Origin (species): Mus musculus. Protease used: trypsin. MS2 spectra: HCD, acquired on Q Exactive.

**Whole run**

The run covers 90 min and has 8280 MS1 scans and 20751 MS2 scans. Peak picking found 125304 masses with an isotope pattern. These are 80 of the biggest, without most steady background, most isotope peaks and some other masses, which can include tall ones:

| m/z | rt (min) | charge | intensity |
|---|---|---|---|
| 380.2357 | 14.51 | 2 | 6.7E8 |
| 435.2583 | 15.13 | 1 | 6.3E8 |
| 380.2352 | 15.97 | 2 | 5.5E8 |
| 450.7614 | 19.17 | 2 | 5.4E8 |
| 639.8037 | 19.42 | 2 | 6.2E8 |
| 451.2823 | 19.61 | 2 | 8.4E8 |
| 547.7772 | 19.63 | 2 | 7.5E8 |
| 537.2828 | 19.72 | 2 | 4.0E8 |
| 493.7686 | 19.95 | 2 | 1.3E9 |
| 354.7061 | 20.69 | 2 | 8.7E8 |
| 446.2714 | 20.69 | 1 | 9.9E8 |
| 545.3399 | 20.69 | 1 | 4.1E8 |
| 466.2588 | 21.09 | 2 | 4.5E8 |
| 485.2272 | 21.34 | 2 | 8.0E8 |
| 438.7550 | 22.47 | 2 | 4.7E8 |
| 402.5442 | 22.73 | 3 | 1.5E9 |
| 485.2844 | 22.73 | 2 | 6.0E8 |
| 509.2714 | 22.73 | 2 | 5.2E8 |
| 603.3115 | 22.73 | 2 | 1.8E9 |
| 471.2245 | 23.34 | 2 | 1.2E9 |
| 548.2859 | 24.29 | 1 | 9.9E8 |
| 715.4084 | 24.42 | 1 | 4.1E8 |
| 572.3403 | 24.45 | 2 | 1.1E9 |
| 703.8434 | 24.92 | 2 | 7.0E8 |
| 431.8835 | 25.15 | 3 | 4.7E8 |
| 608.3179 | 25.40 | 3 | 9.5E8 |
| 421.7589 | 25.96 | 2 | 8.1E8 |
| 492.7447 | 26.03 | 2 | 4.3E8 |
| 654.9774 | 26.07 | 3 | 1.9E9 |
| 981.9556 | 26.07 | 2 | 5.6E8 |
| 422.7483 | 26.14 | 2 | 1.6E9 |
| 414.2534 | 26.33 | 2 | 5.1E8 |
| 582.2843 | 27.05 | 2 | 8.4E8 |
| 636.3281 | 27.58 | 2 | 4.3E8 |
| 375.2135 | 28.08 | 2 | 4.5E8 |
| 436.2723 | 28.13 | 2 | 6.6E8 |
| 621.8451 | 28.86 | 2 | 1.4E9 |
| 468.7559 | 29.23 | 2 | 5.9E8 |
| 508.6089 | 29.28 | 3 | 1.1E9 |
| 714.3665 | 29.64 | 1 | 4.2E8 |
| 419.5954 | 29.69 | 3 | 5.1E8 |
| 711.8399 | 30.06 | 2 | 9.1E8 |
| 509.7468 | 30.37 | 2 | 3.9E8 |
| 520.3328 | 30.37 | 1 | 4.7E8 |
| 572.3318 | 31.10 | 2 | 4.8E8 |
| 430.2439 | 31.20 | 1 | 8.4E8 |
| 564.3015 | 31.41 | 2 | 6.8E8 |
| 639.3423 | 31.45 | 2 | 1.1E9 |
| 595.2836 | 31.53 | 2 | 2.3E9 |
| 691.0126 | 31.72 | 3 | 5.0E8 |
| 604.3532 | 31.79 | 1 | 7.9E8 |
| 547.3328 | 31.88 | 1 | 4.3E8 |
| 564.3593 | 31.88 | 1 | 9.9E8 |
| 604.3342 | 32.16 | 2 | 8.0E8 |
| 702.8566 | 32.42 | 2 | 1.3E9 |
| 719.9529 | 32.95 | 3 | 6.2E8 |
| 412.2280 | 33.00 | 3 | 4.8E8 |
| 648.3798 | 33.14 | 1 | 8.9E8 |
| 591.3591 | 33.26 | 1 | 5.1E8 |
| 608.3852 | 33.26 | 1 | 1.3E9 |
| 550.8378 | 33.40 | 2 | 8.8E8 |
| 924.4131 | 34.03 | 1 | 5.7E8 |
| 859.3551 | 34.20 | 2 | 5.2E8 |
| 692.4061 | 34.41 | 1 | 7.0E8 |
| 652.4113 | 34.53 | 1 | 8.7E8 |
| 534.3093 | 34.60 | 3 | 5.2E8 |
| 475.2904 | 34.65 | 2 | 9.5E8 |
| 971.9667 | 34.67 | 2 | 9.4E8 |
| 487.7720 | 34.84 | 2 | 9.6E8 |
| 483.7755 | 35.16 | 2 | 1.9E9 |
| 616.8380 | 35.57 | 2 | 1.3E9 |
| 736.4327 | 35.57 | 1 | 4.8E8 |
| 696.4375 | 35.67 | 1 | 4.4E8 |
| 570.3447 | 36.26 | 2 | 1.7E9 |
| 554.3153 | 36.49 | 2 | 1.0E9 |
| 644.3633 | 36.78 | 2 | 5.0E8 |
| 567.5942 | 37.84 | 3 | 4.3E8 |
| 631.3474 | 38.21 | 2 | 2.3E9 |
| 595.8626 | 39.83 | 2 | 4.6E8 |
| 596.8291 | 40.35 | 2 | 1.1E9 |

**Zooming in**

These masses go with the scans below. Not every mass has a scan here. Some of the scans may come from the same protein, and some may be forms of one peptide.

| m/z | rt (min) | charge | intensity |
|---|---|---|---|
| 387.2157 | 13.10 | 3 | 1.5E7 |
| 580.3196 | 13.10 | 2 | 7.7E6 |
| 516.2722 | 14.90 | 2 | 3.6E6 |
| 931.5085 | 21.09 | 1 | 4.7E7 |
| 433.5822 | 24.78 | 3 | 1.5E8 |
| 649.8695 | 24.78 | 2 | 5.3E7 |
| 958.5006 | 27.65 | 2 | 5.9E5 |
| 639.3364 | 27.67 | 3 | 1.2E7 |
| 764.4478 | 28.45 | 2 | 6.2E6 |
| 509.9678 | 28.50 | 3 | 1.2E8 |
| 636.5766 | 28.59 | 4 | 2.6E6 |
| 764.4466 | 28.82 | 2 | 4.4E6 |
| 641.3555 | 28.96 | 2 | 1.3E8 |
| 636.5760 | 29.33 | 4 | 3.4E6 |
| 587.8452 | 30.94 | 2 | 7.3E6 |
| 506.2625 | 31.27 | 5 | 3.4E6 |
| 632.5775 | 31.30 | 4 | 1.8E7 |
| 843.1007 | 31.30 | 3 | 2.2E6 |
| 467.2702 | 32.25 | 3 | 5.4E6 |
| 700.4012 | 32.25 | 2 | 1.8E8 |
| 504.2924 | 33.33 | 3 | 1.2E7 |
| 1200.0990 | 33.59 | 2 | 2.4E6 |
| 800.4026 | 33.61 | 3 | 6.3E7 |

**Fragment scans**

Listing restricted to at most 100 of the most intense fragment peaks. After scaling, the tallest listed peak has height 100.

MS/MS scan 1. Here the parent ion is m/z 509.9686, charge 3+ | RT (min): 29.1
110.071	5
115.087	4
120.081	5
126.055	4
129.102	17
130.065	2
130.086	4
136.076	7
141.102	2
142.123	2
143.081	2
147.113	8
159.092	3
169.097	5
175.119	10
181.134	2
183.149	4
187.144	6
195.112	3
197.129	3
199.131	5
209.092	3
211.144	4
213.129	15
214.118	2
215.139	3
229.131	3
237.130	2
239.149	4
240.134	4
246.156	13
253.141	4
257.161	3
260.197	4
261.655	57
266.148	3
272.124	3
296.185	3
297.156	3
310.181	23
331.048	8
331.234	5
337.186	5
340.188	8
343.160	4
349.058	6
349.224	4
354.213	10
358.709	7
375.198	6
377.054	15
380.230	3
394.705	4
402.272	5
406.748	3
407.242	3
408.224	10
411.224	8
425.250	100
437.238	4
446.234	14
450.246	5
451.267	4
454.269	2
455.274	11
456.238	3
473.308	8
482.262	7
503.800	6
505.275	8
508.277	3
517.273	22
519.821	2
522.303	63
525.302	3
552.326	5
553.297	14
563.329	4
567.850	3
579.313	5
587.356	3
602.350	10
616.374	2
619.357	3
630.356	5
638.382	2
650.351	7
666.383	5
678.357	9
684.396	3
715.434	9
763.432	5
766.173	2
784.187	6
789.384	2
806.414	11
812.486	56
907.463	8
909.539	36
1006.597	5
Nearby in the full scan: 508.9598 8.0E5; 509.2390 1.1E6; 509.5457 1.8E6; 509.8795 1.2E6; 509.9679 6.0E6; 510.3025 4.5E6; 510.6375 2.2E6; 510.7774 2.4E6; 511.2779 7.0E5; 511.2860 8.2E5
Peak identities: 147.11 -> y(1) | 260.20 -> y(2) | 331.23 -> y(3) | 402.27 -> y(4) | 473.31 -> y(5) | 602.35 -> y(6) | 715.43 -> y(7) | 812.49 -> y(8) | 406.75 -> y(8)²⁺ | 909.54 -> y(9) | 455.27 -> y(9)²⁺ | 1006.60 -> y(10) | 503.80 -> y(10)²⁺ | 552.33 -> y(11)²⁺ | 257.16 -> b(2) | 354.21 -> b(3) | 425.25 -> b(4) | 213.13 -> b(4)²⁺ | 522.30 -> b(5) | 261.66 -> b(5)²⁺ | 619.36 -> b(6) | 310.18 -> b(6)²⁺ | 358.71 -> b(7)²⁺ | 129.10 -> y(1)-H2O | 130.09 -> y(1)-NH3 | 239.15 -> b(2)-H2O | 240.13 -> b(2)-NH3 | 120.08 -> b(2)-H2O²⁺ | 337.19 -> b(3)-NH3 | 169.10 -> b(3)-NH3²⁺ | 408.22 -> b(4)-NH3 | 505.28 -> b(5)-NH3 | 253.14 -> b(5)-NH3²⁺ | 115.09 -> int AA-CO | 143.08 -> int AA | 183.15 -> int PL-CO | 195.11 -> int PP | 211.14 -> int PL | 214.12 -> int AAA | 266.15 -> int PAP | 272.12 -> int EAA | 297.16 -> int QPA | 340.19 -> int PLE | 343.16 -> int EAAA | 411.22 -> int PLEA | 437.24 -> int PPLE | 482.26 -> int PLEAA | 508.28 -> int PPLEA | 553.30 -> int PLEAAA | 579.31 -> int PPLEAA
Ranking: {"KQPAPPPPLEAAALK": 0.99}
Source protein: Kinectin (Ktn1, Q61595)

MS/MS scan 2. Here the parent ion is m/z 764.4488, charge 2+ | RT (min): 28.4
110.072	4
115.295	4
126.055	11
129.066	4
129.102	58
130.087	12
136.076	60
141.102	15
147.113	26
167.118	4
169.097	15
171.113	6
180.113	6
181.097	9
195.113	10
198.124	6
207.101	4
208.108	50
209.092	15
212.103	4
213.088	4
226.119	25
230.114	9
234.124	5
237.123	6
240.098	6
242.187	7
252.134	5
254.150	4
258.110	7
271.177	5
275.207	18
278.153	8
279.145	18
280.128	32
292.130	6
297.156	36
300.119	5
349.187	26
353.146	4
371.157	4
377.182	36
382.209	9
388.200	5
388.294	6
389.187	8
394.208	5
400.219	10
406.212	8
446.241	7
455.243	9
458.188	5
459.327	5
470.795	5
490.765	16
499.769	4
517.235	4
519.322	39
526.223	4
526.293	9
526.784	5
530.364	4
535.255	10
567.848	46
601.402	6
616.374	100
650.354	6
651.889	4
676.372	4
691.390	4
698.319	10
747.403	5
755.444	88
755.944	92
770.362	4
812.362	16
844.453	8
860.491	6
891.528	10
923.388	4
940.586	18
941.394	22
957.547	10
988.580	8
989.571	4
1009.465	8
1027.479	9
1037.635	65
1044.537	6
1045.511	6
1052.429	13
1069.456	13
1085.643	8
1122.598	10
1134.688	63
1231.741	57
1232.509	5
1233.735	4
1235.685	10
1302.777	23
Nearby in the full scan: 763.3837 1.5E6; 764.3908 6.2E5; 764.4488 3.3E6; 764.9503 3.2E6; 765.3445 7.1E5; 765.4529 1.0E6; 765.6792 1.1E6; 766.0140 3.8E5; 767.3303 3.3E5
Peak identities: 147.11 -> y(1) | 275.21 -> y(2) | 388.29 -> y(3) | 459.33 -> y(4) | 530.36 -> y(5) | 601.40 -> y(6) | 940.59 -> y(9) | 470.80 -> y(9)²⁺ | 1037.64 -> y(10) | 519.32 -> y(10)²⁺ | 1134.69 -> y(11) | 567.85 -> y(11)²⁺ | 1231.74 -> y(12) | 616.37 -> y(12)²⁺ | 1302.78 -> y(13) | 651.89 -> y(13)²⁺ | 226.12 -> b(2) | 297.16 -> b(3) | 394.21 -> b(4) | 691.39 -> b(14)²⁺ | 129.10 -> y(1)-H2O | 130.09 -> y(1)-NH3 | 208.11 -> b(2)-H2O | 209.09 -> b(2)-NH3 | 279.15 -> b(3)-H2O | 280.13 -> b(3)-NH3 | 377.18 -> b(4)-NH3 | 1122.60 -> b(12)-H2O | 1235.69 -> b(13)-H2O | 198.12 -> a(2) | 755.44 -> parent-H2O²⁺ | 141.10 -> int PA-CO | 167.12 -> int PP-CO | 169.10 -> int PA | 195.11 -> int PP | 242.19 -> int LK | 755.94 -> parent-H2O²⁺ iso1
Ranking: {"QPAPPPPLEAAALKK": 0.99}
Source protein: Kinectin (Ktn1, Q61595)

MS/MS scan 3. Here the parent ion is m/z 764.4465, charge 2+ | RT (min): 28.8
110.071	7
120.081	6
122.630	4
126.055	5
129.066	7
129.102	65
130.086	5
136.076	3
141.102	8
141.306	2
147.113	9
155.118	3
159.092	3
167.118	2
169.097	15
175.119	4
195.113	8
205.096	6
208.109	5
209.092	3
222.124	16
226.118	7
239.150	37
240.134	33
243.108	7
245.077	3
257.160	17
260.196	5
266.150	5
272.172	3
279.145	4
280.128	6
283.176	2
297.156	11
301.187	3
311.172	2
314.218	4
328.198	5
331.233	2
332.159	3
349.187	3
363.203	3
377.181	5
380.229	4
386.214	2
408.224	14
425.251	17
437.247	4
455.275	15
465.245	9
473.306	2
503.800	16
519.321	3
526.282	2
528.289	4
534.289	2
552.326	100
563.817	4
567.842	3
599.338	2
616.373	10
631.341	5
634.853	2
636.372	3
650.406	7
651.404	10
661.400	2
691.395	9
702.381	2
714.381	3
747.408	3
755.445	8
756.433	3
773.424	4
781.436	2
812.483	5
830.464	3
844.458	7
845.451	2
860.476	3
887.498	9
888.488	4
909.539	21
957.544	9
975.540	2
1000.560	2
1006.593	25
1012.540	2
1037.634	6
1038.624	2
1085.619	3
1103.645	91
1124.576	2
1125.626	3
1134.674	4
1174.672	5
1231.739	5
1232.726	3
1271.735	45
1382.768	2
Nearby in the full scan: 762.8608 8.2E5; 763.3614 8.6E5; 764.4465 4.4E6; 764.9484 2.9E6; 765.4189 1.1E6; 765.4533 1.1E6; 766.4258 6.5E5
Same neutral mass as scan 1, in a different charge state and at about the same time. Recurring here: that scan's y(3), y(5), y(8), y(9), y(9)²⁺, y(10), y(10)²⁺ and y(11)²⁺.
Peak identities: 147.11 -> y(1) | 260.20 -> y(2) | 331.23 -> y(3) | 473.31 -> y(5) | 812.48 -> y(8) | 909.54 -> y(9) | 455.28 -> y(9)²⁺ | 1006.59 -> y(10) | 503.80 -> y(10)²⁺ | 1103.65 -> y(11) | 552.33 -> y(11)²⁺ | 1174.67 -> y(12) | 1271.74 -> y(13) | 636.37 -> y(13)²⁺ | 257.16 -> b(2) | 425.25 -> b(4) | 563.82 -> b(11)²⁺ | 599.34 -> b(12)²⁺ | 634.85 -> b(13)²⁺ | 691.40 -> b(14)²⁺ | 129.10 -> y(1)-H2O | 130.09 -> y(1)-NH3 | 1382.77 -> y(14)-NH3 | 239.15 -> b(2)-H2O | 240.13 -> b(2)-NH3 | 408.22 -> b(4)-NH3 | 755.45 -> parent-H2O²⁺ | 141.10 -> int PA-CO | 167.12 -> int PP-CO | 169.10 -> int PA | 195.11 -> int PP | 226.12 -> int QP | 266.15 -> int PAP | 297.16 -> int QPA | 363.20 -> int PAPP | 534.29 -> int PPPLE | 631.34 -> int PPPPLE
Ranking: {"KQPAPPPPLEAAALK": 0.99}
Source protein: Kinectin (Ktn1, Q61595)

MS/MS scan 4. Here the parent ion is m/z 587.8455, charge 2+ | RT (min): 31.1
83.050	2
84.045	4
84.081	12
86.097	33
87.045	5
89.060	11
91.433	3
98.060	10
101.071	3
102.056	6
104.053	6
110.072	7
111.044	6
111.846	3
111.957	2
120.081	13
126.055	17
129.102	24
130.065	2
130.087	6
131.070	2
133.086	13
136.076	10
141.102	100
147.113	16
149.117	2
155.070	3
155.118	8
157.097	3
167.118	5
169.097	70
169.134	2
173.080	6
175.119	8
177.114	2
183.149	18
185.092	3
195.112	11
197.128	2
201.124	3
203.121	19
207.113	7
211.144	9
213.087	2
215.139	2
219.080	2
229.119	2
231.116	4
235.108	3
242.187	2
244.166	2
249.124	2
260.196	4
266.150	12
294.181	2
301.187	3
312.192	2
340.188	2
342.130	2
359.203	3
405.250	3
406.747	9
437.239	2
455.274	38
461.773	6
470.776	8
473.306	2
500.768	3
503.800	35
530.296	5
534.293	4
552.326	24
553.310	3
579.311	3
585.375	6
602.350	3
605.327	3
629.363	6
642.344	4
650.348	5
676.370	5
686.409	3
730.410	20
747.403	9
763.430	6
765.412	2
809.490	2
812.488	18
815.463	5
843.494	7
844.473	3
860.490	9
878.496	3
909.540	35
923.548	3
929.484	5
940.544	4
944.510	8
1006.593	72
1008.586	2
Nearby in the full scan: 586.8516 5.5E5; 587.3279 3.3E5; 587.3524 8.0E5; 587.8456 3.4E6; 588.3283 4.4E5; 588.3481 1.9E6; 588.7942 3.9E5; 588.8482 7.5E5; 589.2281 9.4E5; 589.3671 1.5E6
Relative to scan 3, the neutral mass is about 353.20 Da lighter. Shared peaks include that scan's y(2), y(5), y(8), y(9), y(9)²⁺, y(10), y(10)²⁺ and y(11)²⁺.
Peak identities: 147.11 -> y(1) | 260.20 -> y(2) | 473.31 -> y(5) | 602.35 -> y(6) | 812.49 -> y(8) | 406.75 -> y(8)²⁺ | 909.54 -> y(9) | 455.27 -> y(9)²⁺ | 1006.59 -> y(10) | 503.80 -> y(10)²⁺ | 552.33 -> y(11)²⁺ | 169.10 -> b(2) | 266.15 -> b(3) | 129.10 -> y(1)-H2O | 130.09 -> y(1)-NH3 | 242.19 -> y(2)-H2O | 141.10 -> a(2) | 167.12 -> int PP-CO | 183.15 -> int PL-CO | 195.11 -> int PP | 211.14 -> int PL | 340.19 -> int PLE | 405.25 -> int PPPL | 437.24 -> int PPLE | 534.29 -> int PPPLE | 579.31 -> int PPLEAA | 605.33 -> int PPPLEA | 84.05 -> imm(E-H2O) | 84.08 -> imm(K-NH3) | 86.10 -> imm(L/I) | 102.06 -> imm(E)
Ranking: {"APPPPLEAAALK": 0.99}
Source protein: Kinectin (Ktn1, Q61595)

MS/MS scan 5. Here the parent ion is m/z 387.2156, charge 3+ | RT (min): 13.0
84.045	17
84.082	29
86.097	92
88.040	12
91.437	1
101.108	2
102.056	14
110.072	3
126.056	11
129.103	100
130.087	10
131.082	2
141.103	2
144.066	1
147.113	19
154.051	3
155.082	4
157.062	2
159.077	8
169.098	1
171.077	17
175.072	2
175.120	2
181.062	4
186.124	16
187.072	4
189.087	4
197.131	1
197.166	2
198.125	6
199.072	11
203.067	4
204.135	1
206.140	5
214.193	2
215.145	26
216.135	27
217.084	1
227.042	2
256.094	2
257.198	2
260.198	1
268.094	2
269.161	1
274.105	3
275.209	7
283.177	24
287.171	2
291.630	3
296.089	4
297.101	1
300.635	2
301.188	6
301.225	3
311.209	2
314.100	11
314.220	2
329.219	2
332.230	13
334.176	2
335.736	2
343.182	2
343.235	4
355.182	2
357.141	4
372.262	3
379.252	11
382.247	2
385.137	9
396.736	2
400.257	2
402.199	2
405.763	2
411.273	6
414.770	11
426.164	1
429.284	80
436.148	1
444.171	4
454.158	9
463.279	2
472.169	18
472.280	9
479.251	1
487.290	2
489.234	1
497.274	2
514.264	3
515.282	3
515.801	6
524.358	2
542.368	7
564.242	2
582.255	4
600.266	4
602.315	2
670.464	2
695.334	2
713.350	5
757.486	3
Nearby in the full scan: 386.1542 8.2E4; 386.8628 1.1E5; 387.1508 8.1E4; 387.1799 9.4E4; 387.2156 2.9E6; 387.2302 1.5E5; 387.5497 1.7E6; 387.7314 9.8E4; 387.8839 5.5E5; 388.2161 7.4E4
Peak identities: 147.11 -> y(1) | 275.21 -> y(2) | 332.23 -> y(3) | 429.28 -> y(4) | 215.15 -> y(4)²⁺ | 542.37 -> y(5) | 670.46 -> y(6) | 335.74 -> y(6)²⁺ | 379.25 -> y(7)²⁺ | 414.77 -> y(8)²⁺ | 472.28 -> y(9)²⁺ | 515.80 -> y(10)²⁺ | 217.08 -> b(2) | 129.10 -> y(1)-H2O | 130.09 -> y(1)-NH3 | 257.20 -> y(2)-H2O | 314.22 -> y(3)-H2O | 411.27 -> y(4)-H2O | 405.76 -> y(8)-H2O²⁺ | 463.28 -> y(9)-H2O²⁺ | 199.07 -> b(2)-H2O | 314.10 -> b(3)-H2O | 385.14 -> b(4)-H2O | 472.17 -> b(5)-H2O | 600.27 -> b(6)-H2O | 300.64 -> b(6)-H2O²⁺ | 713.35 -> b(7)-H2O | 102.06 -> a(1) | 189.09 -> a(2) | 131.08 -> int AS-CO | 155.08 -> int PG | 159.08 -> int AS | 175.07 -> int SD-CO | 186.12 -> int GK | 187.07 -> int DA | 198.13 -> int SK-H2O | 203.07 -> int SD | 216.14 -> int SK | 256.09 -> int SDA-H2O | 269.16 -> int ASK-H2O | 274.11 -> int SDA | 283.18 -> int PGK | 287.17 -> int ASK | 311.21 -> int SKI-H2O | 329.22 -> int SKI | 400.26 -> int ASKI | 402.20 -> int DASK | 84.05 -> imm(E-H2O) | 84.08 -> imm(K-NH3) | 86.10 -> imm(L/I) | 88.04 -> imm(D) | 101.11 -> imm(K)
Ranking: {"ESDASKIPGKK": 0.99}
Source protein: Kinectin (Ktn1, Q61595)

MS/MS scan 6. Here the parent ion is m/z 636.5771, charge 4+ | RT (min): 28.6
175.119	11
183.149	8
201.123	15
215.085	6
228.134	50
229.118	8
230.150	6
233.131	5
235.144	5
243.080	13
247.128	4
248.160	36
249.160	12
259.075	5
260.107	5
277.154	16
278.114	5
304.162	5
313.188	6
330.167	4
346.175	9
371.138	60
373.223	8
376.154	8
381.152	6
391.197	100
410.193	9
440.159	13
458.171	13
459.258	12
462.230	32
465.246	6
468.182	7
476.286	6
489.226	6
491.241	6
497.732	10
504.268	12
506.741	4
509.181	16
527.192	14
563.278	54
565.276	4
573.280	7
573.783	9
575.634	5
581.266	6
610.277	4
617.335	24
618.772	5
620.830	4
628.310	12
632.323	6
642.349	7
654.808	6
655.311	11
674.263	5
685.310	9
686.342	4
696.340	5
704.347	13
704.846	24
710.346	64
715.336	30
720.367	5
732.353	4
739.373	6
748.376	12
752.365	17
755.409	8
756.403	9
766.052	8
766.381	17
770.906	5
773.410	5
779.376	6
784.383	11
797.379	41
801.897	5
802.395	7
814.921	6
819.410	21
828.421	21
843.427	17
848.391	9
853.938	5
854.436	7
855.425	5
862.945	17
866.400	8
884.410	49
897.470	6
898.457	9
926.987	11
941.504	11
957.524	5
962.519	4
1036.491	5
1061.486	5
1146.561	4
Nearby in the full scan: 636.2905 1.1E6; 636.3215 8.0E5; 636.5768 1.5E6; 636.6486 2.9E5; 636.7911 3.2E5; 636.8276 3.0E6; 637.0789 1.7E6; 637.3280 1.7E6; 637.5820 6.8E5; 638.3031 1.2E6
Peak identities: 248.16 -> y(2) | 491.24 -> y(4) | 628.31 -> y(5) | 715.34 -> y(6) | 828.42 -> y(7) | 941.50 -> y(8) | 770.91 -> y(13)²⁺ | 862.95 -> y(15)²⁺ | 575.63 -> y(15)³⁺ | 898.46 -> y(16)²⁺ | 617.34 -> b(5) | 748.38 -> b(6) | 819.41 -> b(7) | 752.37 -> b(13)²⁺ | 801.90 -> b(14)²⁺ | 766.05 -> b(20)³⁺ | 230.15 -> y(2)-H2O | 853.94 -> y(15)-H2O²⁺ | 854.44 -> y(15)-NH3²⁺ | 755.41 -> b(7)-CH4SO | 802.40 -> b(7)-NH3 | 686.34 -> b(12)-NH3²⁺ | 632.32 -> parent-NH3⁴⁺ | 313.19 -> int PSK | 376.15 -> int VEM(+15.99) | 381.15 -> int HQD | 468.18 -> int SHQD | 766.38 -> b(20)³⁺ iso1
Ranking: {"KVEM(+15.99)LMAPSKEQDVLLSHQDTK": 0.95}
Source protein: Kinectin (Ktn1, Q61595)

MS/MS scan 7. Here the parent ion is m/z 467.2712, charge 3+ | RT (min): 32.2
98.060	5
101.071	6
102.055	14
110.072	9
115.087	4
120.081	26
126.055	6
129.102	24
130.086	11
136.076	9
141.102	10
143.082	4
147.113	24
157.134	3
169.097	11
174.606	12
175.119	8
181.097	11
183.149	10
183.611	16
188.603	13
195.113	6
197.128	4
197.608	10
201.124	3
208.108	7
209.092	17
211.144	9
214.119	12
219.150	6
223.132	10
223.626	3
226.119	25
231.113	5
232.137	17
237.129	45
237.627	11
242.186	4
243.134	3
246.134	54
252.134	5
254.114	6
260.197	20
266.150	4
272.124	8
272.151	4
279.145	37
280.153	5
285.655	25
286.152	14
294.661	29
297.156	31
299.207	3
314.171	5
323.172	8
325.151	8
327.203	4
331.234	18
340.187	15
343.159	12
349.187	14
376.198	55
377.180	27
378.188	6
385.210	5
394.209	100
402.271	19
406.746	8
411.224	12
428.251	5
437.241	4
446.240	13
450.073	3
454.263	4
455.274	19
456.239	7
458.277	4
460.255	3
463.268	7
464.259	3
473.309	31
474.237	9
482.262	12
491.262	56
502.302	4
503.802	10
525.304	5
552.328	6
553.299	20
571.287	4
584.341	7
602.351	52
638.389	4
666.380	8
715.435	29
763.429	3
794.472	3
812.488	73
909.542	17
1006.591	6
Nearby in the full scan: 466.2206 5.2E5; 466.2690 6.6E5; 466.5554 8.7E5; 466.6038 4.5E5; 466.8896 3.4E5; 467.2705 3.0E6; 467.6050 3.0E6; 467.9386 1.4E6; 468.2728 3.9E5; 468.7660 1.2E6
Relative to scan 3, the neutral mass is about 128.09 Da lighter. The peaks in common include that scan's y(3), y(5), y(8), y(9), y(9)²⁺, y(10), y(10)²⁺ and y(11)²⁺. Moved by the same mass: scan 3's b(4) to 297.16 (b(3) here).
Peak identities: 147.11 -> y(1) | 260.20 -> y(2) | 331.23 -> y(3) | 402.27 -> y(4) | 473.31 -> y(5) | 602.35 -> y(6) | 715.44 -> y(7) | 812.49 -> y(8) | 406.75 -> y(8)²⁺ | 909.54 -> y(9) | 455.27 -> y(9)²⁺ | 1006.59 -> y(10) | 503.80 -> y(10)²⁺ | 552.33 -> y(11)²⁺ | 226.12 -> b(2) | 297.16 -> b(3) | 394.21 -> b(4) | 491.26 -> b(5) | 129.10 -> y(1)-H2O | 130.09 -> y(1)-NH3 | 242.19 -> y(2)-H2O | 584.34 -> y(6)-H2O | 794.47 -> y(8)-H2O | 208.11 -> b(2)-H2O | 209.09 -> b(2)-NH3 | 279.15 -> b(3)-H2O | 376.20 -> b(4)-H2O | 377.18 -> b(4)-NH3 | 474.24 -> b(5)-NH3 | 571.29 -> b(6)-NH3 | 101.07 -> a(1) | 463.27 -> a(5) | 115.09 -> int AA-CO | 141.10 -> int PA-CO | 143.08 -> int AA | 169.10 -> int PA | 183.15 -> int PL-CO | 195.11 -> int PP | 211.14 -> int PL | 214.12 -> int AAA | 243.13 -> int LE | 254.11 -> int EAA-H2O | 266.15 -> int PAP | 272.12 -> int EAA | 314.17 -> int LEA | 327.20 -> int AAAL | 340.19 -> int PLE | 343.16 -> int EAAA | 385.21 -> int LEAA | 411.22 -> int PLEA | 437.24 -> int PPLE | 460.26 -> int PAPPP | 482.26 -> int PLEAA | 502.30 -> int PPPPL | 553.30 -> int PLEAAA | 102.06 -> imm(E)
Ranking: {"QPAPPPPLEAAALK": 0.99}
Source protein: Kinectin (Ktn1, Q61595)

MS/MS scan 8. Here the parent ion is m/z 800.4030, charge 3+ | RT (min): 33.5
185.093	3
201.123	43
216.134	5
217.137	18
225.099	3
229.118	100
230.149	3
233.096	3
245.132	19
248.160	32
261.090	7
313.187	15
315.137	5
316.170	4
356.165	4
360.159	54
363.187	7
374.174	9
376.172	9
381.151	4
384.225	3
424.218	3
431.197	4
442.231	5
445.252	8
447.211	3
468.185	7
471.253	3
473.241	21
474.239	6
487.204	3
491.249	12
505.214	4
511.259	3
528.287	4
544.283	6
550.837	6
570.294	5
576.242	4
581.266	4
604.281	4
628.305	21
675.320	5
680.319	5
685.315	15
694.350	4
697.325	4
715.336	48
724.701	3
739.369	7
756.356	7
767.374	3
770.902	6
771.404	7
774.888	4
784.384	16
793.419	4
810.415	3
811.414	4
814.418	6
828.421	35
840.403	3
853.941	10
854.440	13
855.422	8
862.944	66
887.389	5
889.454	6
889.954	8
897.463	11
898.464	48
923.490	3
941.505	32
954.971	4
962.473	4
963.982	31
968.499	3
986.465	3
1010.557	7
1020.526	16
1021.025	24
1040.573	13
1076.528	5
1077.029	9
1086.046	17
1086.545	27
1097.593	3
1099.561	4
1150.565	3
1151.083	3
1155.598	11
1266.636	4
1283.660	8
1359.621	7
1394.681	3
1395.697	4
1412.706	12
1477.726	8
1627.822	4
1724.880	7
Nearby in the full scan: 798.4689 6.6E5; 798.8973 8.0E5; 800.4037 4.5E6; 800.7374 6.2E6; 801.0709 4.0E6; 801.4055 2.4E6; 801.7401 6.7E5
Against scan 6, the neutral mass is about 144.09 Da lighter. The peaks in common include that scan's y(4), y(5), y(6), y(7), y(8), y(13)²⁺, y(15)²⁺ and y(16)²⁺. Moved by the same mass, divided by the ion's charge: scan 6's b(5) to 473.24 (b(4) here), b(6) to 604.28 (b(5) here), b(7) to 675.32 (b(6) here), b(13)²⁺ to 680.32 (b(12)²⁺ here).
Peak identities: 248.16 -> y(2) | 363.19 -> y(3) | 491.25 -> y(4) | 628.31 -> y(5) | 715.34 -> y(6) | 828.42 -> y(7) | 941.51 -> y(8) | 471.25 -> y(8)²⁺ | 1040.57 -> y(9) | 1155.60 -> y(10) | 1283.66 -> y(11) | 1412.71 -> y(12) | 770.90 -> y(13)²⁺ | 1627.82 -> y(14) | 814.42 -> y(14)²⁺ | 1724.88 -> y(15) | 862.94 -> y(15)²⁺ | 898.46 -> y(16)²⁺ | 963.98 -> y(17)²⁺ | 1020.53 -> y(18)²⁺ | 1086.05 -> y(19)²⁺ | 1150.57 -> y(20)²⁺ | 229.12 -> b(2) | 360.16 -> b(3) | 473.24 -> b(4) | 604.28 -> b(5) | 675.32 -> b(6) | 1359.62 -> b(12) | 680.32 -> b(12)²⁺ | 1076.53 -> b(19)²⁺ | 230.15 -> y(2)-H2O | 697.33 -> y(6)-H2O | 810.42 -> y(7)-H2O | 923.49 -> y(8)-H2O | 1266.64 -> y(11)-NH3 | 1394.68 -> y(12)-H2O | 853.94 -> y(15)-H2O²⁺ | 889.45 -> y(16)-H2O²⁺ | 889.95 -> y(16)-NH3²⁺ | 201.12 -> a(2) | 185.09 -> int PS | 216.13 -> int SK | 217.14 -> int ML-CO | 225.10 -> int SH | 233.10 -> int EM-CO | 245.13 -> int ML | 261.09 -> int EM | 313.19 -> int PSK | 316.17 -> int LMA | 356.17 -> int EML-H2O | 374.17 -> int EML | 376.17 -> int MLM | 381.15 -> int HQD | 384.23 -> int APSK | 442.23 -> int PSKE | 447.21 -> int MLMA | 468.19 -> int SHQD | 505.21 -> int EMLM | 685.32 -> int PSKEQD | 771.40 -> y(13)²⁺ iso1 | 854.44 -> y(15)-H2O²⁺ iso1 | 1021.03 -> y(18)²⁺ iso1 | 1077.03 -> b(19)²⁺ iso1 | 1086.55 -> y(19)²⁺ iso1
Ranking: {"VEMLMAPSKEQDVLLSHQDTK": 0.99}
Source protein: Kinectin (Ktn1, Q61595)

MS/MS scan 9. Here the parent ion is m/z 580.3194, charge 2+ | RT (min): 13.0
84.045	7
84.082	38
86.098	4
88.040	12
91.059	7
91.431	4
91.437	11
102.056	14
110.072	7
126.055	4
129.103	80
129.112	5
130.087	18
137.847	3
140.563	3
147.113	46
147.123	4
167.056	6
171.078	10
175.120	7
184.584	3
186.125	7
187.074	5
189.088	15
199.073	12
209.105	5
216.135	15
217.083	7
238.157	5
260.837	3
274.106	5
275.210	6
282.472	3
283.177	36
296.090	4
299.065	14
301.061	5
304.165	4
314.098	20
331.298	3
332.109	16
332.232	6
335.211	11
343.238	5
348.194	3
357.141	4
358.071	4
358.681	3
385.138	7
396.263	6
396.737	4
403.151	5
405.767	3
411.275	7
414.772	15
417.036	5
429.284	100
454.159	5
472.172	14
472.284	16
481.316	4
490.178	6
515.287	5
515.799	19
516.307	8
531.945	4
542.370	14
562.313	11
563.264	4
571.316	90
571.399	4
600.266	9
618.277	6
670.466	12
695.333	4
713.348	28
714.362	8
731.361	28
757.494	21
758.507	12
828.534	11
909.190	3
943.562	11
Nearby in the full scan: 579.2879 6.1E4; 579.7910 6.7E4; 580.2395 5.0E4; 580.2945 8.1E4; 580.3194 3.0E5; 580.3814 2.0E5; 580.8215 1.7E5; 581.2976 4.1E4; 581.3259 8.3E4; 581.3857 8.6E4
The same neutral mass as scan 5, at another charge and at about the same time. Shared peaks include that scan's y(2), y(3), y(4), y(5), y(6), y(8)²⁺, y(9)²⁺ and y(10)²⁺.
Peak identities: 147.11 -> y(1) | 275.21 -> y(2) | 332.23 -> y(3) | 429.28 -> y(4) | 542.37 -> y(5) | 670.47 -> y(6) | 757.49 -> y(7) | 828.53 -> y(8) | 414.77 -> y(8)²⁺ | 943.56 -> y(9) | 472.28 -> y(9)²⁺ | 515.80 -> y(10)²⁺ | 217.08 -> b(2) | 332.11 -> b(3) | 403.15 -> b(4) | 490.18 -> b(5) | 618.28 -> b(6) | 731.36 -> b(7) | 129.10 -> y(1)-H2O | 130.09 -> y(1)-NH3 | 411.28 -> y(4)-H2O | 405.77 -> y(8)-H2O²⁺ | 199.07 -> b(2)-H2O | 314.10 -> b(3)-H2O | 385.14 -> b(4)-H2O | 472.17 -> b(5)-H2O | 600.27 -> b(6)-H2O | 713.35 -> b(7)-H2O | 102.06 -> a(1) | 189.09 -> a(2) | 571.32 -> parent-H2O²⁺ | 186.13 -> int GK | 187.07 -> int DA | 216.14 -> int SK | 274.11 -> int SDA | 283.18 -> int PGK | 396.26 -> int KIPG | 84.05 -> imm(E-H2O) | 84.08 -> imm(K-NH3) | 86.10 -> imm(L/I) | 88.04 -> imm(D)
Ranking: {"ESDASKIPGKK": 0.99}
Source protein: Kinectin (Ktn1, Q61595)

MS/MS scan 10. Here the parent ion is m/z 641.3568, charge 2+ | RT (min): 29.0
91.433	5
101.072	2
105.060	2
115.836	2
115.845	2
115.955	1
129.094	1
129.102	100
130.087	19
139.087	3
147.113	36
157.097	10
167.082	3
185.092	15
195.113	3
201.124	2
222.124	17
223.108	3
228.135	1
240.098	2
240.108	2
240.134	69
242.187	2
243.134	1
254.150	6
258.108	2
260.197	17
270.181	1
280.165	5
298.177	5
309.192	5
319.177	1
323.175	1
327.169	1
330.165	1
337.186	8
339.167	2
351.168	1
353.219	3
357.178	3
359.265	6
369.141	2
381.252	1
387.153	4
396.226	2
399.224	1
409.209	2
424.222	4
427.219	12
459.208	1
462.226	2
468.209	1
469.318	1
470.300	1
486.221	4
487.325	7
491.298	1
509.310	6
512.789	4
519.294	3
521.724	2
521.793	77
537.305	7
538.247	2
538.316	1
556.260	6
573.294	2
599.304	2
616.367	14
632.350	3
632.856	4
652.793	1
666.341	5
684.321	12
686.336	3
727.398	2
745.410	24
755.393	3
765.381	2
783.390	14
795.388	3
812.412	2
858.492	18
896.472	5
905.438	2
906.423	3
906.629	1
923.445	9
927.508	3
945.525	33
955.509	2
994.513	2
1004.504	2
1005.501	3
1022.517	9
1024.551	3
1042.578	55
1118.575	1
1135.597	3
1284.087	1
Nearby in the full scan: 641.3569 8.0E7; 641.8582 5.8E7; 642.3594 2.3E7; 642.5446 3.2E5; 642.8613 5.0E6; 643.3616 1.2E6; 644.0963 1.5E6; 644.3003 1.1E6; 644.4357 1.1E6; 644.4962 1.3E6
Peak identities: 147.11 -> y(1) | 260.20 -> y(2) | 359.27 -> y(3) | 487.33 -> y(4) | 616.37 -> y(5) | 745.41 -> y(6) | 858.49 -> y(7) | 945.53 -> y(8) | 1042.58 -> y(9) | 521.79 -> y(9)²⁺ | 240.13 -> b(2) | 337.19 -> b(3) | 424.22 -> b(4) | 537.31 -> b(5) | 666.34 -> b(6) | 795.39 -> b(7) | 923.45 -> b(8) | 462.23 -> b(8)²⁺ | 1022.52 -> b(9) | 1135.60 -> b(10) | 129.10 -> y(1)-H2O | 130.09 -> y(1)-NH3 | 242.19 -> y(2)-H2O | 470.30 -> y(4)-NH3 | 727.40 -> y(6)-H2O | 927.51 -> y(8)-H2O | 512.79 -> y(9)-H2O²⁺ | 222.12 -> b(2)-H2O | 223.11 -> b(2)-NH3 | 319.18 -> b(3)-H2O | 519.29 -> b(5)-H2O | 905.44 -> b(8)-H2O | 906.42 -> b(8)-NH3 | 1004.50 -> b(9)-H2O | 1118.58 -> b(10)-NH3 | 309.19 -> a(3) | 396.23 -> a(4) | 509.31 -> a(5) | 632.35 -> parent-H2O²⁺ | 157.10 -> int PS-CO | 167.08 -> int PS-H2O | 185.09 -> int PS | 201.12 -> int SL | 228.14 -> int QV | 240.10 -> int EQ-H2O | 243.13 -> int LE | 258.11 -> int EQ | 280.17 -> int PSL-H2O | 298.18 -> int PSL | 330.17 -> int SLE | 339.17 -> int EQV-H2O | 357.18 -> int EQV | 369.14 -> int EEQ-H2O | 387.15 -> int EEQ | 427.22 -> int PSLE | 459.21 -> int SLEE | 486.22 -> int EEQV | 556.26 -> int PSLEE | 684.32 -> int PSLEEQ | 101.07 -> imm(Q) | 632.86 -> parent-H2O²⁺ iso1 | 1005.50 -> b(9)-H2O iso1
Ranking: {"(-17.03)-QKPSLEEQVIK": 0.99}
Source protein: Kinectin (Ktn1, Q61595)

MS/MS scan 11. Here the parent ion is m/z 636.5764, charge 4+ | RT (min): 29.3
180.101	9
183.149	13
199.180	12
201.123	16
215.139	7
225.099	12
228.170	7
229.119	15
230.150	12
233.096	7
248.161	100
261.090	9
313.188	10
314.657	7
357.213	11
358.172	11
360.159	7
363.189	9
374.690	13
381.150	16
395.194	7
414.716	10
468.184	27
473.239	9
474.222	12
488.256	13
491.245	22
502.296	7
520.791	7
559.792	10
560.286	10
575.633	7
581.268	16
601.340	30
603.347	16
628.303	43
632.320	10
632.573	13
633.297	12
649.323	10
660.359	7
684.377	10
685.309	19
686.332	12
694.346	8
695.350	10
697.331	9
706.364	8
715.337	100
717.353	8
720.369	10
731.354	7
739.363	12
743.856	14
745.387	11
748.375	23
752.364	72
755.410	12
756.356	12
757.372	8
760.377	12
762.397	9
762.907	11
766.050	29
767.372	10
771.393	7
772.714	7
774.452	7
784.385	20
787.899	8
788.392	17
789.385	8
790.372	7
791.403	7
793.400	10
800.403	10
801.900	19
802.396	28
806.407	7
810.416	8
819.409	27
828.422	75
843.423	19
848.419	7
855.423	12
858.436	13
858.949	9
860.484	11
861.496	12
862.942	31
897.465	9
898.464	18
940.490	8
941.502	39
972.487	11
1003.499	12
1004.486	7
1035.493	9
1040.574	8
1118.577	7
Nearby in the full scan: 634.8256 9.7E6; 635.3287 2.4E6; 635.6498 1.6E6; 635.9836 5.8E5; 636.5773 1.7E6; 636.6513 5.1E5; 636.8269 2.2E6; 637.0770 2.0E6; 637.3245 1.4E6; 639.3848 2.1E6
The same precursor as scan 6. A modification may sit on another residue here, which would move the fragments between the two sites. The peaks in common include scan 6's y(4), y(5), y(6), y(7), y(8), y(15)²⁺, y(15)³⁺ and y(16)²⁺.
Peak identities: 248.16 -> y(2) | 363.19 -> y(3) | 491.25 -> y(4) | 628.30 -> y(5) | 314.66 -> y(5)²⁺ | 715.34 -> y(6) | 358.17 -> y(6)²⁺ | 828.42 -> y(7) | 414.72 -> y(7)²⁺ | 941.50 -> y(8) | 1040.57 -> y(9) | 520.79 -> y(9)²⁺ | 862.94 -> y(15)²⁺ | 575.63 -> y(15)³⁺ | 898.46 -> y(16)²⁺ | 772.71 -> y(20)³⁺ | 228.17 -> b(2) | 357.21 -> b(3) | 488.26 -> b(4) | 601.34 -> b(5) | 748.38 -> b(6) | 374.69 -> b(6)²⁺ | 819.41 -> b(7) | 1003.50 -> b(9) | 752.36 -> b(13)²⁺ | 801.90 -> b(14)²⁺ | 858.44 -> b(15)²⁺ | 766.05 -> b(20)³⁺ | 230.15 -> y(2)-H2O | 473.24 -> y(4)-H2O | 474.22 -> y(4)-NH3 | 697.33 -> y(6)-H2O | 810.42 -> y(7)-H2O | 762.40 -> y(13)-NH3²⁺ | 684.38 -> b(6)-CH4SO | 731.35 -> b(6)-NH3 | 755.41 -> b(7)-CH4SO | 686.33 -> b(12)-NH3²⁺ | 743.86 -> b(13)-NH3²⁺ | 632.32 -> parent-NH3⁴⁺ | 201.12 -> int LS | 225.10 -> int SH | 229.12 -> int VE | 233.10 -> int EM-CO | 261.09 -> int EM | 313.19 -> int PSK | 360.16 -> int VEM | 381.15 -> int HQD | 468.18 -> int SHQD | 632.57 -> parent-NH3⁴⁺ iso1 | 802.40 -> b(14)²⁺ iso1
Ranking: {"KVEMLM(+15.99)APSKEQDVLLSHQDTK": 0.98}
Source protein: Kinectin (Ktn1, Q61595)

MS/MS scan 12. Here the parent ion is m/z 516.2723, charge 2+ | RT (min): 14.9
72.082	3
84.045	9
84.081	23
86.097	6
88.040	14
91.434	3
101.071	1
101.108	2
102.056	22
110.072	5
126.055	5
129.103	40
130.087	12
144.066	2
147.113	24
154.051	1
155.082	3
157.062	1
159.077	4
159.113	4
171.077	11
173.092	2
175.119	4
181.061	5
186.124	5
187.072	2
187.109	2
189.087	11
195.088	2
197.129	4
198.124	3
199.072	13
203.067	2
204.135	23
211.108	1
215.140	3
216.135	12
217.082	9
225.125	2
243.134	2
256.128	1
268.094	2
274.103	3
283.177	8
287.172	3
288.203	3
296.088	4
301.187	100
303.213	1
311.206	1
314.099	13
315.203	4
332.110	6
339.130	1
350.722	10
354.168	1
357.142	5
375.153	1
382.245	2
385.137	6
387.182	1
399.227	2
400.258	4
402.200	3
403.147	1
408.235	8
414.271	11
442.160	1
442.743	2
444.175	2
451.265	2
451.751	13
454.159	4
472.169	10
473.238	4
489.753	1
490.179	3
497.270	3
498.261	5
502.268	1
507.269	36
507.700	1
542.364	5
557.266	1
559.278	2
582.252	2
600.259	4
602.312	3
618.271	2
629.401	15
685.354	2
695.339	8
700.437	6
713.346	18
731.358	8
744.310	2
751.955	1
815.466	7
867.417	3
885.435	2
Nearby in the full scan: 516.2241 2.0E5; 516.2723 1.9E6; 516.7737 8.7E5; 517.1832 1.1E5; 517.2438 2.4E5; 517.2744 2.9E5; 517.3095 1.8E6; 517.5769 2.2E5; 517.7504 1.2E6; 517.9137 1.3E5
Relative to scan 9, the neutral mass is about 128.09 Da lighter. Recurring here: scan 9's b(2), b(3), b(4), b(5), b(6), b(7) and y(1). Moved by the same mass: that scan's y(3) to 204.14 (y(2) here), y(4) to 301.19 (y(3) here), y(5) to 414.27 (y(4) here), y(6) to 542.36 (y(5) here), y(7) to 629.40 (y(6) here).
Peak identities: 147.11 -> y(1) | 204.14 -> y(2) | 301.19 -> y(3) | 414.27 -> y(4) | 542.36 -> y(5) | 629.40 -> y(6) | 315.20 -> y(6)²⁺ | 700.44 -> y(7) | 350.72 -> y(7)²⁺ | 815.47 -> y(8) | 408.24 -> y(8)²⁺ | 451.75 -> y(9)²⁺ | 217.08 -> b(2) | 332.11 -> b(3) | 403.15 -> b(4) | 490.18 -> b(5) | 618.27 -> b(6) | 731.36 -> b(7) | 885.44 -> b(9) | 129.10 -> y(1)-H2O | 130.09 -> y(1)-NH3 | 186.12 -> y(2)-H2O | 187.11 -> y(2)-NH3 | 283.18 -> y(3)-H2O | 399.23 -> y(8)-H2O²⁺ | 442.74 -> y(9)-H2O²⁺ | 199.07 -> b(2)-H2O | 314.10 -> b(3)-H2O | 385.14 -> b(4)-H2O | 472.17 -> b(5)-H2O | 600.26 -> b(6)-H2O | 713.35 -> b(7)-H2O | 867.42 -> b(9)-H2O | 102.06 -> a(1) | 189.09 -> a(2) | 375.15 -> a(4) | 507.27 -> parent-H2O²⁺ | 155.08 -> int PG | 159.08 -> int AS | 187.07 -> int DA | 198.12 -> int SK-H2O | 203.07 -> int SD | 216.14 -> int SK | 274.10 -> int SDA | 287.17 -> int ASK | 400.26 -> int ASKI | 402.20 -> int DASK | 84.05 -> imm(E-H2O) | 84.08 -> imm(K-NH3) | 86.10 -> imm(L/I) | 88.04 -> imm(D) | 101.11 -> imm(K)
Ranking: {"ESDASKIPGK": 0.99}
Source protein: Kinectin (Ktn1, Q61595)

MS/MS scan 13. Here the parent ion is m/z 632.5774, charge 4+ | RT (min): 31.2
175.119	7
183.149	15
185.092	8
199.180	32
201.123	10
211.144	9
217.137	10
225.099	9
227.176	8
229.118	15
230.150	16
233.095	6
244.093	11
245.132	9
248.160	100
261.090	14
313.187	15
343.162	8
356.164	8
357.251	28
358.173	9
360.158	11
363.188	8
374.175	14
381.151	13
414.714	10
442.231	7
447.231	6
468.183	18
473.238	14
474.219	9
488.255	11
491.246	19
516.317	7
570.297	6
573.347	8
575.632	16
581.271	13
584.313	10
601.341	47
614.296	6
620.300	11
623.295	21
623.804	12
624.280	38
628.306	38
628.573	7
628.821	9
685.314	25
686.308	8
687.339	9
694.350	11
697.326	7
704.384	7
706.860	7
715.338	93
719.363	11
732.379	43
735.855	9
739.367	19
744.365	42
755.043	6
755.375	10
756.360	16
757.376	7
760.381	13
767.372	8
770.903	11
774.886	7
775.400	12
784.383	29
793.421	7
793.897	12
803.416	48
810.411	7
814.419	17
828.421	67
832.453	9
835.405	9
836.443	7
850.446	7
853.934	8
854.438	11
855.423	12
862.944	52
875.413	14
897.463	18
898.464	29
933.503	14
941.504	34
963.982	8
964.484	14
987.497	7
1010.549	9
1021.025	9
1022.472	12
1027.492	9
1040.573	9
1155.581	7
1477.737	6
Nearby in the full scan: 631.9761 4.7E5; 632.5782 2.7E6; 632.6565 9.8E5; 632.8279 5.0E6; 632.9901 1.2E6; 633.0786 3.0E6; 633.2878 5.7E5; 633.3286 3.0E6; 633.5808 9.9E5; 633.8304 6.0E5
Against scan 11, the neutral mass is about 16.00 Da lighter. Shared peaks include scan 11's y(6)²⁺, y(7), y(7)²⁺, y(8), y(9), y(15)²⁺, y(15)³⁺ and y(16)²⁺. Shifted by that mass, divided by the ion's charge: scan 11's b(6) to 732.38, b(7) to 803.42, b(9) to 987.50, b(13)²⁺ to 744.37, b(14)²⁺ to 793.90.
Peak identities: 248.16 -> y(2) | 363.19 -> y(3) | 491.25 -> y(4) | 628.31 -> y(5) | 715.34 -> y(6) | 358.17 -> y(6)²⁺ | 828.42 -> y(7) | 414.71 -> y(7)²⁺ | 941.50 -> y(8) | 1040.57 -> y(9) | 706.86 -> y(12)²⁺ | 770.90 -> y(13)²⁺ | 814.42 -> y(14)²⁺ | 862.94 -> y(15)²⁺ | 575.63 -> y(15)³⁺ | 898.46 -> y(16)²⁺ | 963.98 -> y(17)²⁺ | 488.26 -> b(4) | 601.34 -> b(5) | 732.38 -> b(6) | 803.42 -> b(7) | 987.50 -> b(9) | 744.37 -> b(13)²⁺ | 793.90 -> b(14)²⁺ | 850.45 -> b(15)²⁺ | 230.15 -> y(2)-H2O | 473.24 -> y(4)-H2O | 474.22 -> y(4)-NH3 | 697.33 -> y(6)-H2O | 810.41 -> y(7)-H2O | 853.93 -> y(15)-H2O²⁺ | 854.44 -> y(15)-NH3²⁺ | 211.14 -> b(2)-NH3 | 584.31 -> b(5)-NH3 | 735.86 -> b(13)-NH3²⁺ | 573.35 -> a(5) | 704.38 -> a(6) | 185.09 -> int PS | 199.18 -> int LL-CO | 201.12 -> int LS | 217.14 -> int ML-CO | 225.10 -> int SH | 227.18 -> int LL | 229.12 -> int VE | 233.10 -> int EM-CO | 244.09 -> int QD | 245.13 -> int ML | 261.09 -> int EM | 313.19 -> int PSK | 343.16 -> int QDV | 356.16 -> int EML-H2O | 360.16 -> int VEM | 374.18 -> int EML | 381.15 -> int HQD | 442.23 -> int PSKE | 468.18 -> int SHQD | 685.31 -> int PSKEQD | 964.48 -> y(17)²⁺ iso1
Ranking: {"KVEMLMAPSKEQDVLLSHQDTK": 0.99}
Source protein: Kinectin (Ktn1, Q61595)

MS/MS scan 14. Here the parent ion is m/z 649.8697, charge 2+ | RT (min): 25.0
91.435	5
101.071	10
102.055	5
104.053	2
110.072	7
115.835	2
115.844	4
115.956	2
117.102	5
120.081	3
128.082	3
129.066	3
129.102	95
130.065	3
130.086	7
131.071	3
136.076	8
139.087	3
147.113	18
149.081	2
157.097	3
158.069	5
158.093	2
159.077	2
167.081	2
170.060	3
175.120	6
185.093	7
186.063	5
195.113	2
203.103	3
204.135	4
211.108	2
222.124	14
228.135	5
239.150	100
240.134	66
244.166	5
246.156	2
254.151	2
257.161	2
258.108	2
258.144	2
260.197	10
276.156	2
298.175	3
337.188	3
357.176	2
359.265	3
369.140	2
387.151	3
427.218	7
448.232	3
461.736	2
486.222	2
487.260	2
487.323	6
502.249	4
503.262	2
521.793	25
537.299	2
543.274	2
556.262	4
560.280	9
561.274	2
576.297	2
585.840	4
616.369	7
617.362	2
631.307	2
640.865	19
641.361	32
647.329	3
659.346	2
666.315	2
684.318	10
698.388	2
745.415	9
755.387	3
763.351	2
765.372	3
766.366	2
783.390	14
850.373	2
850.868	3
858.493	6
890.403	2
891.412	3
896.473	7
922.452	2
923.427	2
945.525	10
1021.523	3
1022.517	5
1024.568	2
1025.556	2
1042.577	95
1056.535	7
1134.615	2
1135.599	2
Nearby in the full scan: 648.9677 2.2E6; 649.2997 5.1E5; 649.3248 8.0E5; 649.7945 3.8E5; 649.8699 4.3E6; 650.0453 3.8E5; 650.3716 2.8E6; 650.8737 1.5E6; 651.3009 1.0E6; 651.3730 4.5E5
Relative to scan 10, the neutral mass is about 17.03 Da heavier. Shared peaks include scan 10's y(3), y(4), y(5), y(6), y(7), y(8), y(9) and y(9)²⁺. Moved by the same mass: that scan's b(2) to 257.16.
Peak identities: 147.11 -> y(1) | 260.20 -> y(2) | 359.27 -> y(3) | 487.32 -> y(4) | 616.37 -> y(5) | 745.42 -> y(6) | 858.49 -> y(7) | 945.53 -> y(8) | 1042.58 -> y(9) | 521.79 -> y(9)²⁺ | 585.84 -> y(10)²⁺ | 257.16 -> b(2) | 129.10 -> y(1)-H2O | 130.09 -> y(1)-NH3 | 1024.57 -> y(9)-H2O | 1025.56 -> y(9)-NH3 | 239.15 -> b(2)-H2O | 240.13 -> b(2)-NH3 | 337.19 -> b(3)-NH3 | 537.30 -> b(5)-NH3 | 461.74 -> b(8)-H2O²⁺ | 1021.52 -> b(9)-H2O | 1022.52 -> b(9)-NH3 | 1134.62 -> b(10)-H2O | 1135.60 -> b(10)-NH3 | 101.07 -> a(1) | 640.87 -> parent-H2O²⁺ | 641.36 -> parent-NH3²⁺ | 157.10 -> int PS-CO | 167.08 -> int PS-H2O | 185.09 -> int PS | 228.14 -> int QV | 258.11 -> int EQ | 298.18 -> int PSL | 357.18 -> int EQV | 369.14 -> int EEQ-H2O | 387.15 -> int EEQ | 427.22 -> int PSLE | 486.22 -> int EEQV | 556.26 -> int PSLEE | 684.32 -> int PSLEEQ | 102.06 -> imm(E)
Ranking: {"QKPSLEEQVIK": 0.99}
Source protein: Kinectin (Ktn1, Q61595)

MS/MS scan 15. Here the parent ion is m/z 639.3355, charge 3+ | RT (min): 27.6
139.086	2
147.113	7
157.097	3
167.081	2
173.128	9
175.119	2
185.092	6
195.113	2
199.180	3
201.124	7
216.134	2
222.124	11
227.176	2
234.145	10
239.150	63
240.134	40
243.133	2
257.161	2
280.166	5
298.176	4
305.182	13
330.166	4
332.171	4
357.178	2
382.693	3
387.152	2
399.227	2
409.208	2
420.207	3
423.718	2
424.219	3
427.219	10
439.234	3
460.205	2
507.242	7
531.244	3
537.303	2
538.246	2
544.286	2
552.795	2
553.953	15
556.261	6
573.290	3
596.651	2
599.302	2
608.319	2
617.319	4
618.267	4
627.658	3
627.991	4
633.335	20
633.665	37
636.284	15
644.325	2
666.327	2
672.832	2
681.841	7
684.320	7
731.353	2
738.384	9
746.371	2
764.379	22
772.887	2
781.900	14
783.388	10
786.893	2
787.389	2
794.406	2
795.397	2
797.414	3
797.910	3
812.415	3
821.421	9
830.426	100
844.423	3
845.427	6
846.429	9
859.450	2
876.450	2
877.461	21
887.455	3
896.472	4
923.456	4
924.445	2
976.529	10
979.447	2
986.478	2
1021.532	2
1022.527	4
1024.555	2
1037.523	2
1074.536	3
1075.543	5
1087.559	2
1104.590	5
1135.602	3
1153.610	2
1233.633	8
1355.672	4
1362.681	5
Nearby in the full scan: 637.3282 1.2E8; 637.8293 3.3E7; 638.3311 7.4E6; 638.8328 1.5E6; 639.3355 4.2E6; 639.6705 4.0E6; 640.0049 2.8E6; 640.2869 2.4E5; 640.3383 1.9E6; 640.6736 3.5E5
Against scan 14, this peptide measures about 617.26 Da heavier. Shared peaks include scan 14's b(2) and y(1). Moved by the same mass: scan 14's y(2) to 877.46 (y(8) here), y(3) to 976.53 (y(9) here), y(4) to 1104.59 (y(10) here), y(5) to 1233.63 (y(11) here), y(6) to 1362.68 (y(12) here).
Peak identities: 147.11 -> y(1) | 234.15 -> y(2) | 305.18 -> y(3) | 420.21 -> y(4) | 507.24 -> y(5) | 636.28 -> y(6) | 764.38 -> y(7) | 382.69 -> y(7)²⁺ | 877.46 -> y(8) | 439.23 -> y(8)²⁺ | 976.53 -> y(9) | 1104.59 -> y(10) | 552.80 -> y(10)²⁺ | 1233.63 -> y(11) | 617.32 -> y(11)²⁺ | 1362.68 -> y(12) | 681.84 -> y(12)²⁺ | 738.38 -> y(13)²⁺ | 781.90 -> y(14)²⁺ | 830.43 -> y(15)²⁺ | 553.95 -> y(15)³⁺ | 596.65 -> y(16)³⁺ | 257.16 -> b(2) | 812.42 -> b(7) | 216.13 -> y(2)-H2O | 618.27 -> y(6)-H2O | 746.37 -> y(7)-H2O | 859.45 -> y(8)-H2O | 1087.56 -> y(10)-NH3 | 544.29 -> y(10)-NH3²⁺ | 608.32 -> y(11)-H2O²⁺ | 672.83 -> y(12)-H2O²⁺ | 772.89 -> y(14)-H2O²⁺ | 821.42 -> y(15)-H2O²⁺ | 239.15 -> b(2)-H2O | 240.13 -> b(2)-NH3 | 424.22 -> b(4)-NH3 | 537.30 -> b(5)-NH3 | 794.41 -> b(7)-H2O | 923.46 -> b(8)-NH3 | 1021.53 -> b(9)-H2O | 1135.60 -> b(10)-NH3 | 797.41 -> b(14)-H2O²⁺ | 876.45 -> b(16)-H2O²⁺ | 633.34 -> parent-H2O³⁺ | 633.67 -> parent-NH3³⁺ | 157.10 -> int PS-CO | 167.08 -> int PS-H2O | 173.13 -> int SL-CO | 185.09 -> int PS | 201.12 -> int SL | 243.13 -> int LE | 280.17 -> int PSL-H2O | 298.18 -> int PSL | 330.17 -> int SLE | 357.18 -> int EQV | 387.15 -> int EEQ | 427.22 -> int PSLE | 460.21 -> int KESD | 556.26 -> int PSLEE | 684.32 -> int PSLEEQ | 797.91 -> b(14)-H2O²⁺ iso1
Ranking: {"QKPSLEEQVIKESDASK": 0.99}
Source protein: Kinectin (Ktn1, Q61595)

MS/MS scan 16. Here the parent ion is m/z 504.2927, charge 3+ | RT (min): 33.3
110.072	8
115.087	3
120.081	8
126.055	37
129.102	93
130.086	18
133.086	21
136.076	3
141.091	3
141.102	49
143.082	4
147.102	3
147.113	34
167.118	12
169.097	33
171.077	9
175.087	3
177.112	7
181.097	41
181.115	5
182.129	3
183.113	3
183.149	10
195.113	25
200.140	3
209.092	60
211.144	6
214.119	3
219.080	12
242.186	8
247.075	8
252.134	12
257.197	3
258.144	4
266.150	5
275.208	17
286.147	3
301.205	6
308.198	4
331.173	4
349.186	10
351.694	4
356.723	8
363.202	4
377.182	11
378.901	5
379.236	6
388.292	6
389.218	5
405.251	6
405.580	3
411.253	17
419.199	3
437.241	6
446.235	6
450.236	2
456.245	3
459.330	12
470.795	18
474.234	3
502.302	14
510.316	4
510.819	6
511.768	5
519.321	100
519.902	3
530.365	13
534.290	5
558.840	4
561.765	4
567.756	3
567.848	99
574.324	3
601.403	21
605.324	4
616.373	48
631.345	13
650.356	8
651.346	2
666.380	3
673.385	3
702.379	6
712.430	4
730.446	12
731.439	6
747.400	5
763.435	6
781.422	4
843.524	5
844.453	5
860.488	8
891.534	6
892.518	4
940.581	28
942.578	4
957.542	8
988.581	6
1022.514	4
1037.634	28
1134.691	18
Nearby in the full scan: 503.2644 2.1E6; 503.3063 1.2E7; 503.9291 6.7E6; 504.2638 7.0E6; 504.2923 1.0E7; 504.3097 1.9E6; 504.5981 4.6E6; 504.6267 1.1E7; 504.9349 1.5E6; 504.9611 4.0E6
Relative to scan 2, the neutral mass is about 17.03 Da lighter. The peaks in common include that scan's y(6), y(9), y(9)²⁺, y(10), y(10)²⁺, y(11), y(11)²⁺ and y(12)²⁺. Moved by the same mass: scan 2's b(2) to 209.09, b(4) to 377.18.
Peak identities: 147.11 -> y(1) | 275.21 -> y(2) | 388.29 -> y(3) | 459.33 -> y(4) | 530.37 -> y(5) | 601.40 -> y(6) | 301.21 -> y(6)²⁺ | 730.45 -> y(7) | 843.52 -> y(8) | 940.58 -> y(9) | 470.80 -> y(9)²⁺ | 1037.63 -> y(10) | 519.32 -> y(10)²⁺ | 1134.69 -> y(11) | 567.85 -> y(11)²⁺ | 616.37 -> y(12)²⁺ | 411.25 -> y(12)³⁺ | 209.09 -> b(2) | 377.18 -> b(4) | 474.23 -> b(5) | 781.42 -> b(8) | 129.10 -> y(1)-H2O | 130.09 -> y(1)-NH3 | 257.20 -> y(2)-H2O | 712.43 -> y(7)-H2O | 356.72 -> y(7)-H2O²⁺ | 510.32 -> y(10)-H2O²⁺ | 558.84 -> y(11)-H2O²⁺ | 181.10 -> a(2) | 252.13 -> a(3) | 349.19 -> a(4) | 115.09 -> int AA-CO | 141.10 -> int PA-CO | 143.08 -> int AA | 167.12 -> int PP-CO | 169.10 -> int PA | 183.15 -> int PL-CO | 195.11 -> int PP | 211.14 -> int PL | 214.12 -> int AAA | 242.19 -> int LK | 266.15 -> int PAP | 308.20 -> int PPL | 363.20 -> int PAPP | 389.22 -> int PPPP | 405.25 -> int PPPL | 437.24 -> int PPLE | 502.30 -> int PPPPL | 534.29 -> int PPPLE | 631.35 -> int PPPPLE
Ranking: {"(-17.03)-QPAPPPPLEAAALKK": 0.99}
Source protein: Kinectin (Ktn1, Q61595)

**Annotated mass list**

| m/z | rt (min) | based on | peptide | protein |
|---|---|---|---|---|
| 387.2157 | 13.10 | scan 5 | ESDASKIPGKK | Ktn1 |
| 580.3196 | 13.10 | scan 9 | ESDASKIPGKK | Ktn1 |
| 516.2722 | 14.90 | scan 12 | ESDASKIPGK | Ktn1 |
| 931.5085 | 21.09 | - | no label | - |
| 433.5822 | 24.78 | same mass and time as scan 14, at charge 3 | QKPSLEEQVIK | Ktn1 |
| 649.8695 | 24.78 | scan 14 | QKPSLEEQVIK | Ktn1 |
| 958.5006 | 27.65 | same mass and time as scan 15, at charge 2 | QKPSLEEQVIKESDASK | Ktn1 |
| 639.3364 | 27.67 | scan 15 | QKPSLEEQVIKESDASK | Ktn1 |
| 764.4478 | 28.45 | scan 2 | QPAPPPPLEAAALKK | Ktn1 |
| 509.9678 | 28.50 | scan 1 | KQPAPPPPLEAAALK | Ktn1 |
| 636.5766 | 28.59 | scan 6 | KVEM(+15.99)LMAPSKEQDVLLSHQDTK | Ktn1 |
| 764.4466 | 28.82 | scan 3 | KQPAPPPPLEAAALK | Ktn1 |
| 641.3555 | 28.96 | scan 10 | (-17.03)-QKPSLEEQVIK | Ktn1 |
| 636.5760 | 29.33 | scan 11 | KVEMLM(+15.99)APSKEQDVLLSHQDTK | Ktn1 |
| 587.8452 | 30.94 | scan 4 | APPPPLEAAALK | Ktn1 |
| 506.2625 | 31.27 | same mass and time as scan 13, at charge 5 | KVEMLMAPSKEQDVLLSHQDTK | Ktn1 |
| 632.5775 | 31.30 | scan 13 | KVEMLMAPSKEQDVLLSHQDTK | Ktn1 |
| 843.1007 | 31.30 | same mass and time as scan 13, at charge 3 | KVEMLMAPSKEQDVLLSHQDTK | Ktn1 |
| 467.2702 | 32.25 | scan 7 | QPAPPPPLEAAALK | Ktn1 |
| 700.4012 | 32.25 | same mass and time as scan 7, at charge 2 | QPAPPPPLEAAALK | Ktn1 |
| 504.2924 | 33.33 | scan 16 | (-17.03)-QPAPPPPLEAAALKK | Ktn1 |
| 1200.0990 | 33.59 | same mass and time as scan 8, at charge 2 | VEMLMAPSKEQDVLLSHQDTK | Ktn1 |
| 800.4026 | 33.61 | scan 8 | VEMLMAPSKEQDVLLSHQDTK | Ktn1 |

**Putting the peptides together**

- Scans 1, 2, 3, 4, 5, 6, 7, 8, 9, 10, 11, 12, 13, 14, 15 and 16: 10 peptides of Kinectin (Ktn1, Q61595). These scans cover residues 121-142, 150-165 and 182-203 of its 1327 residues.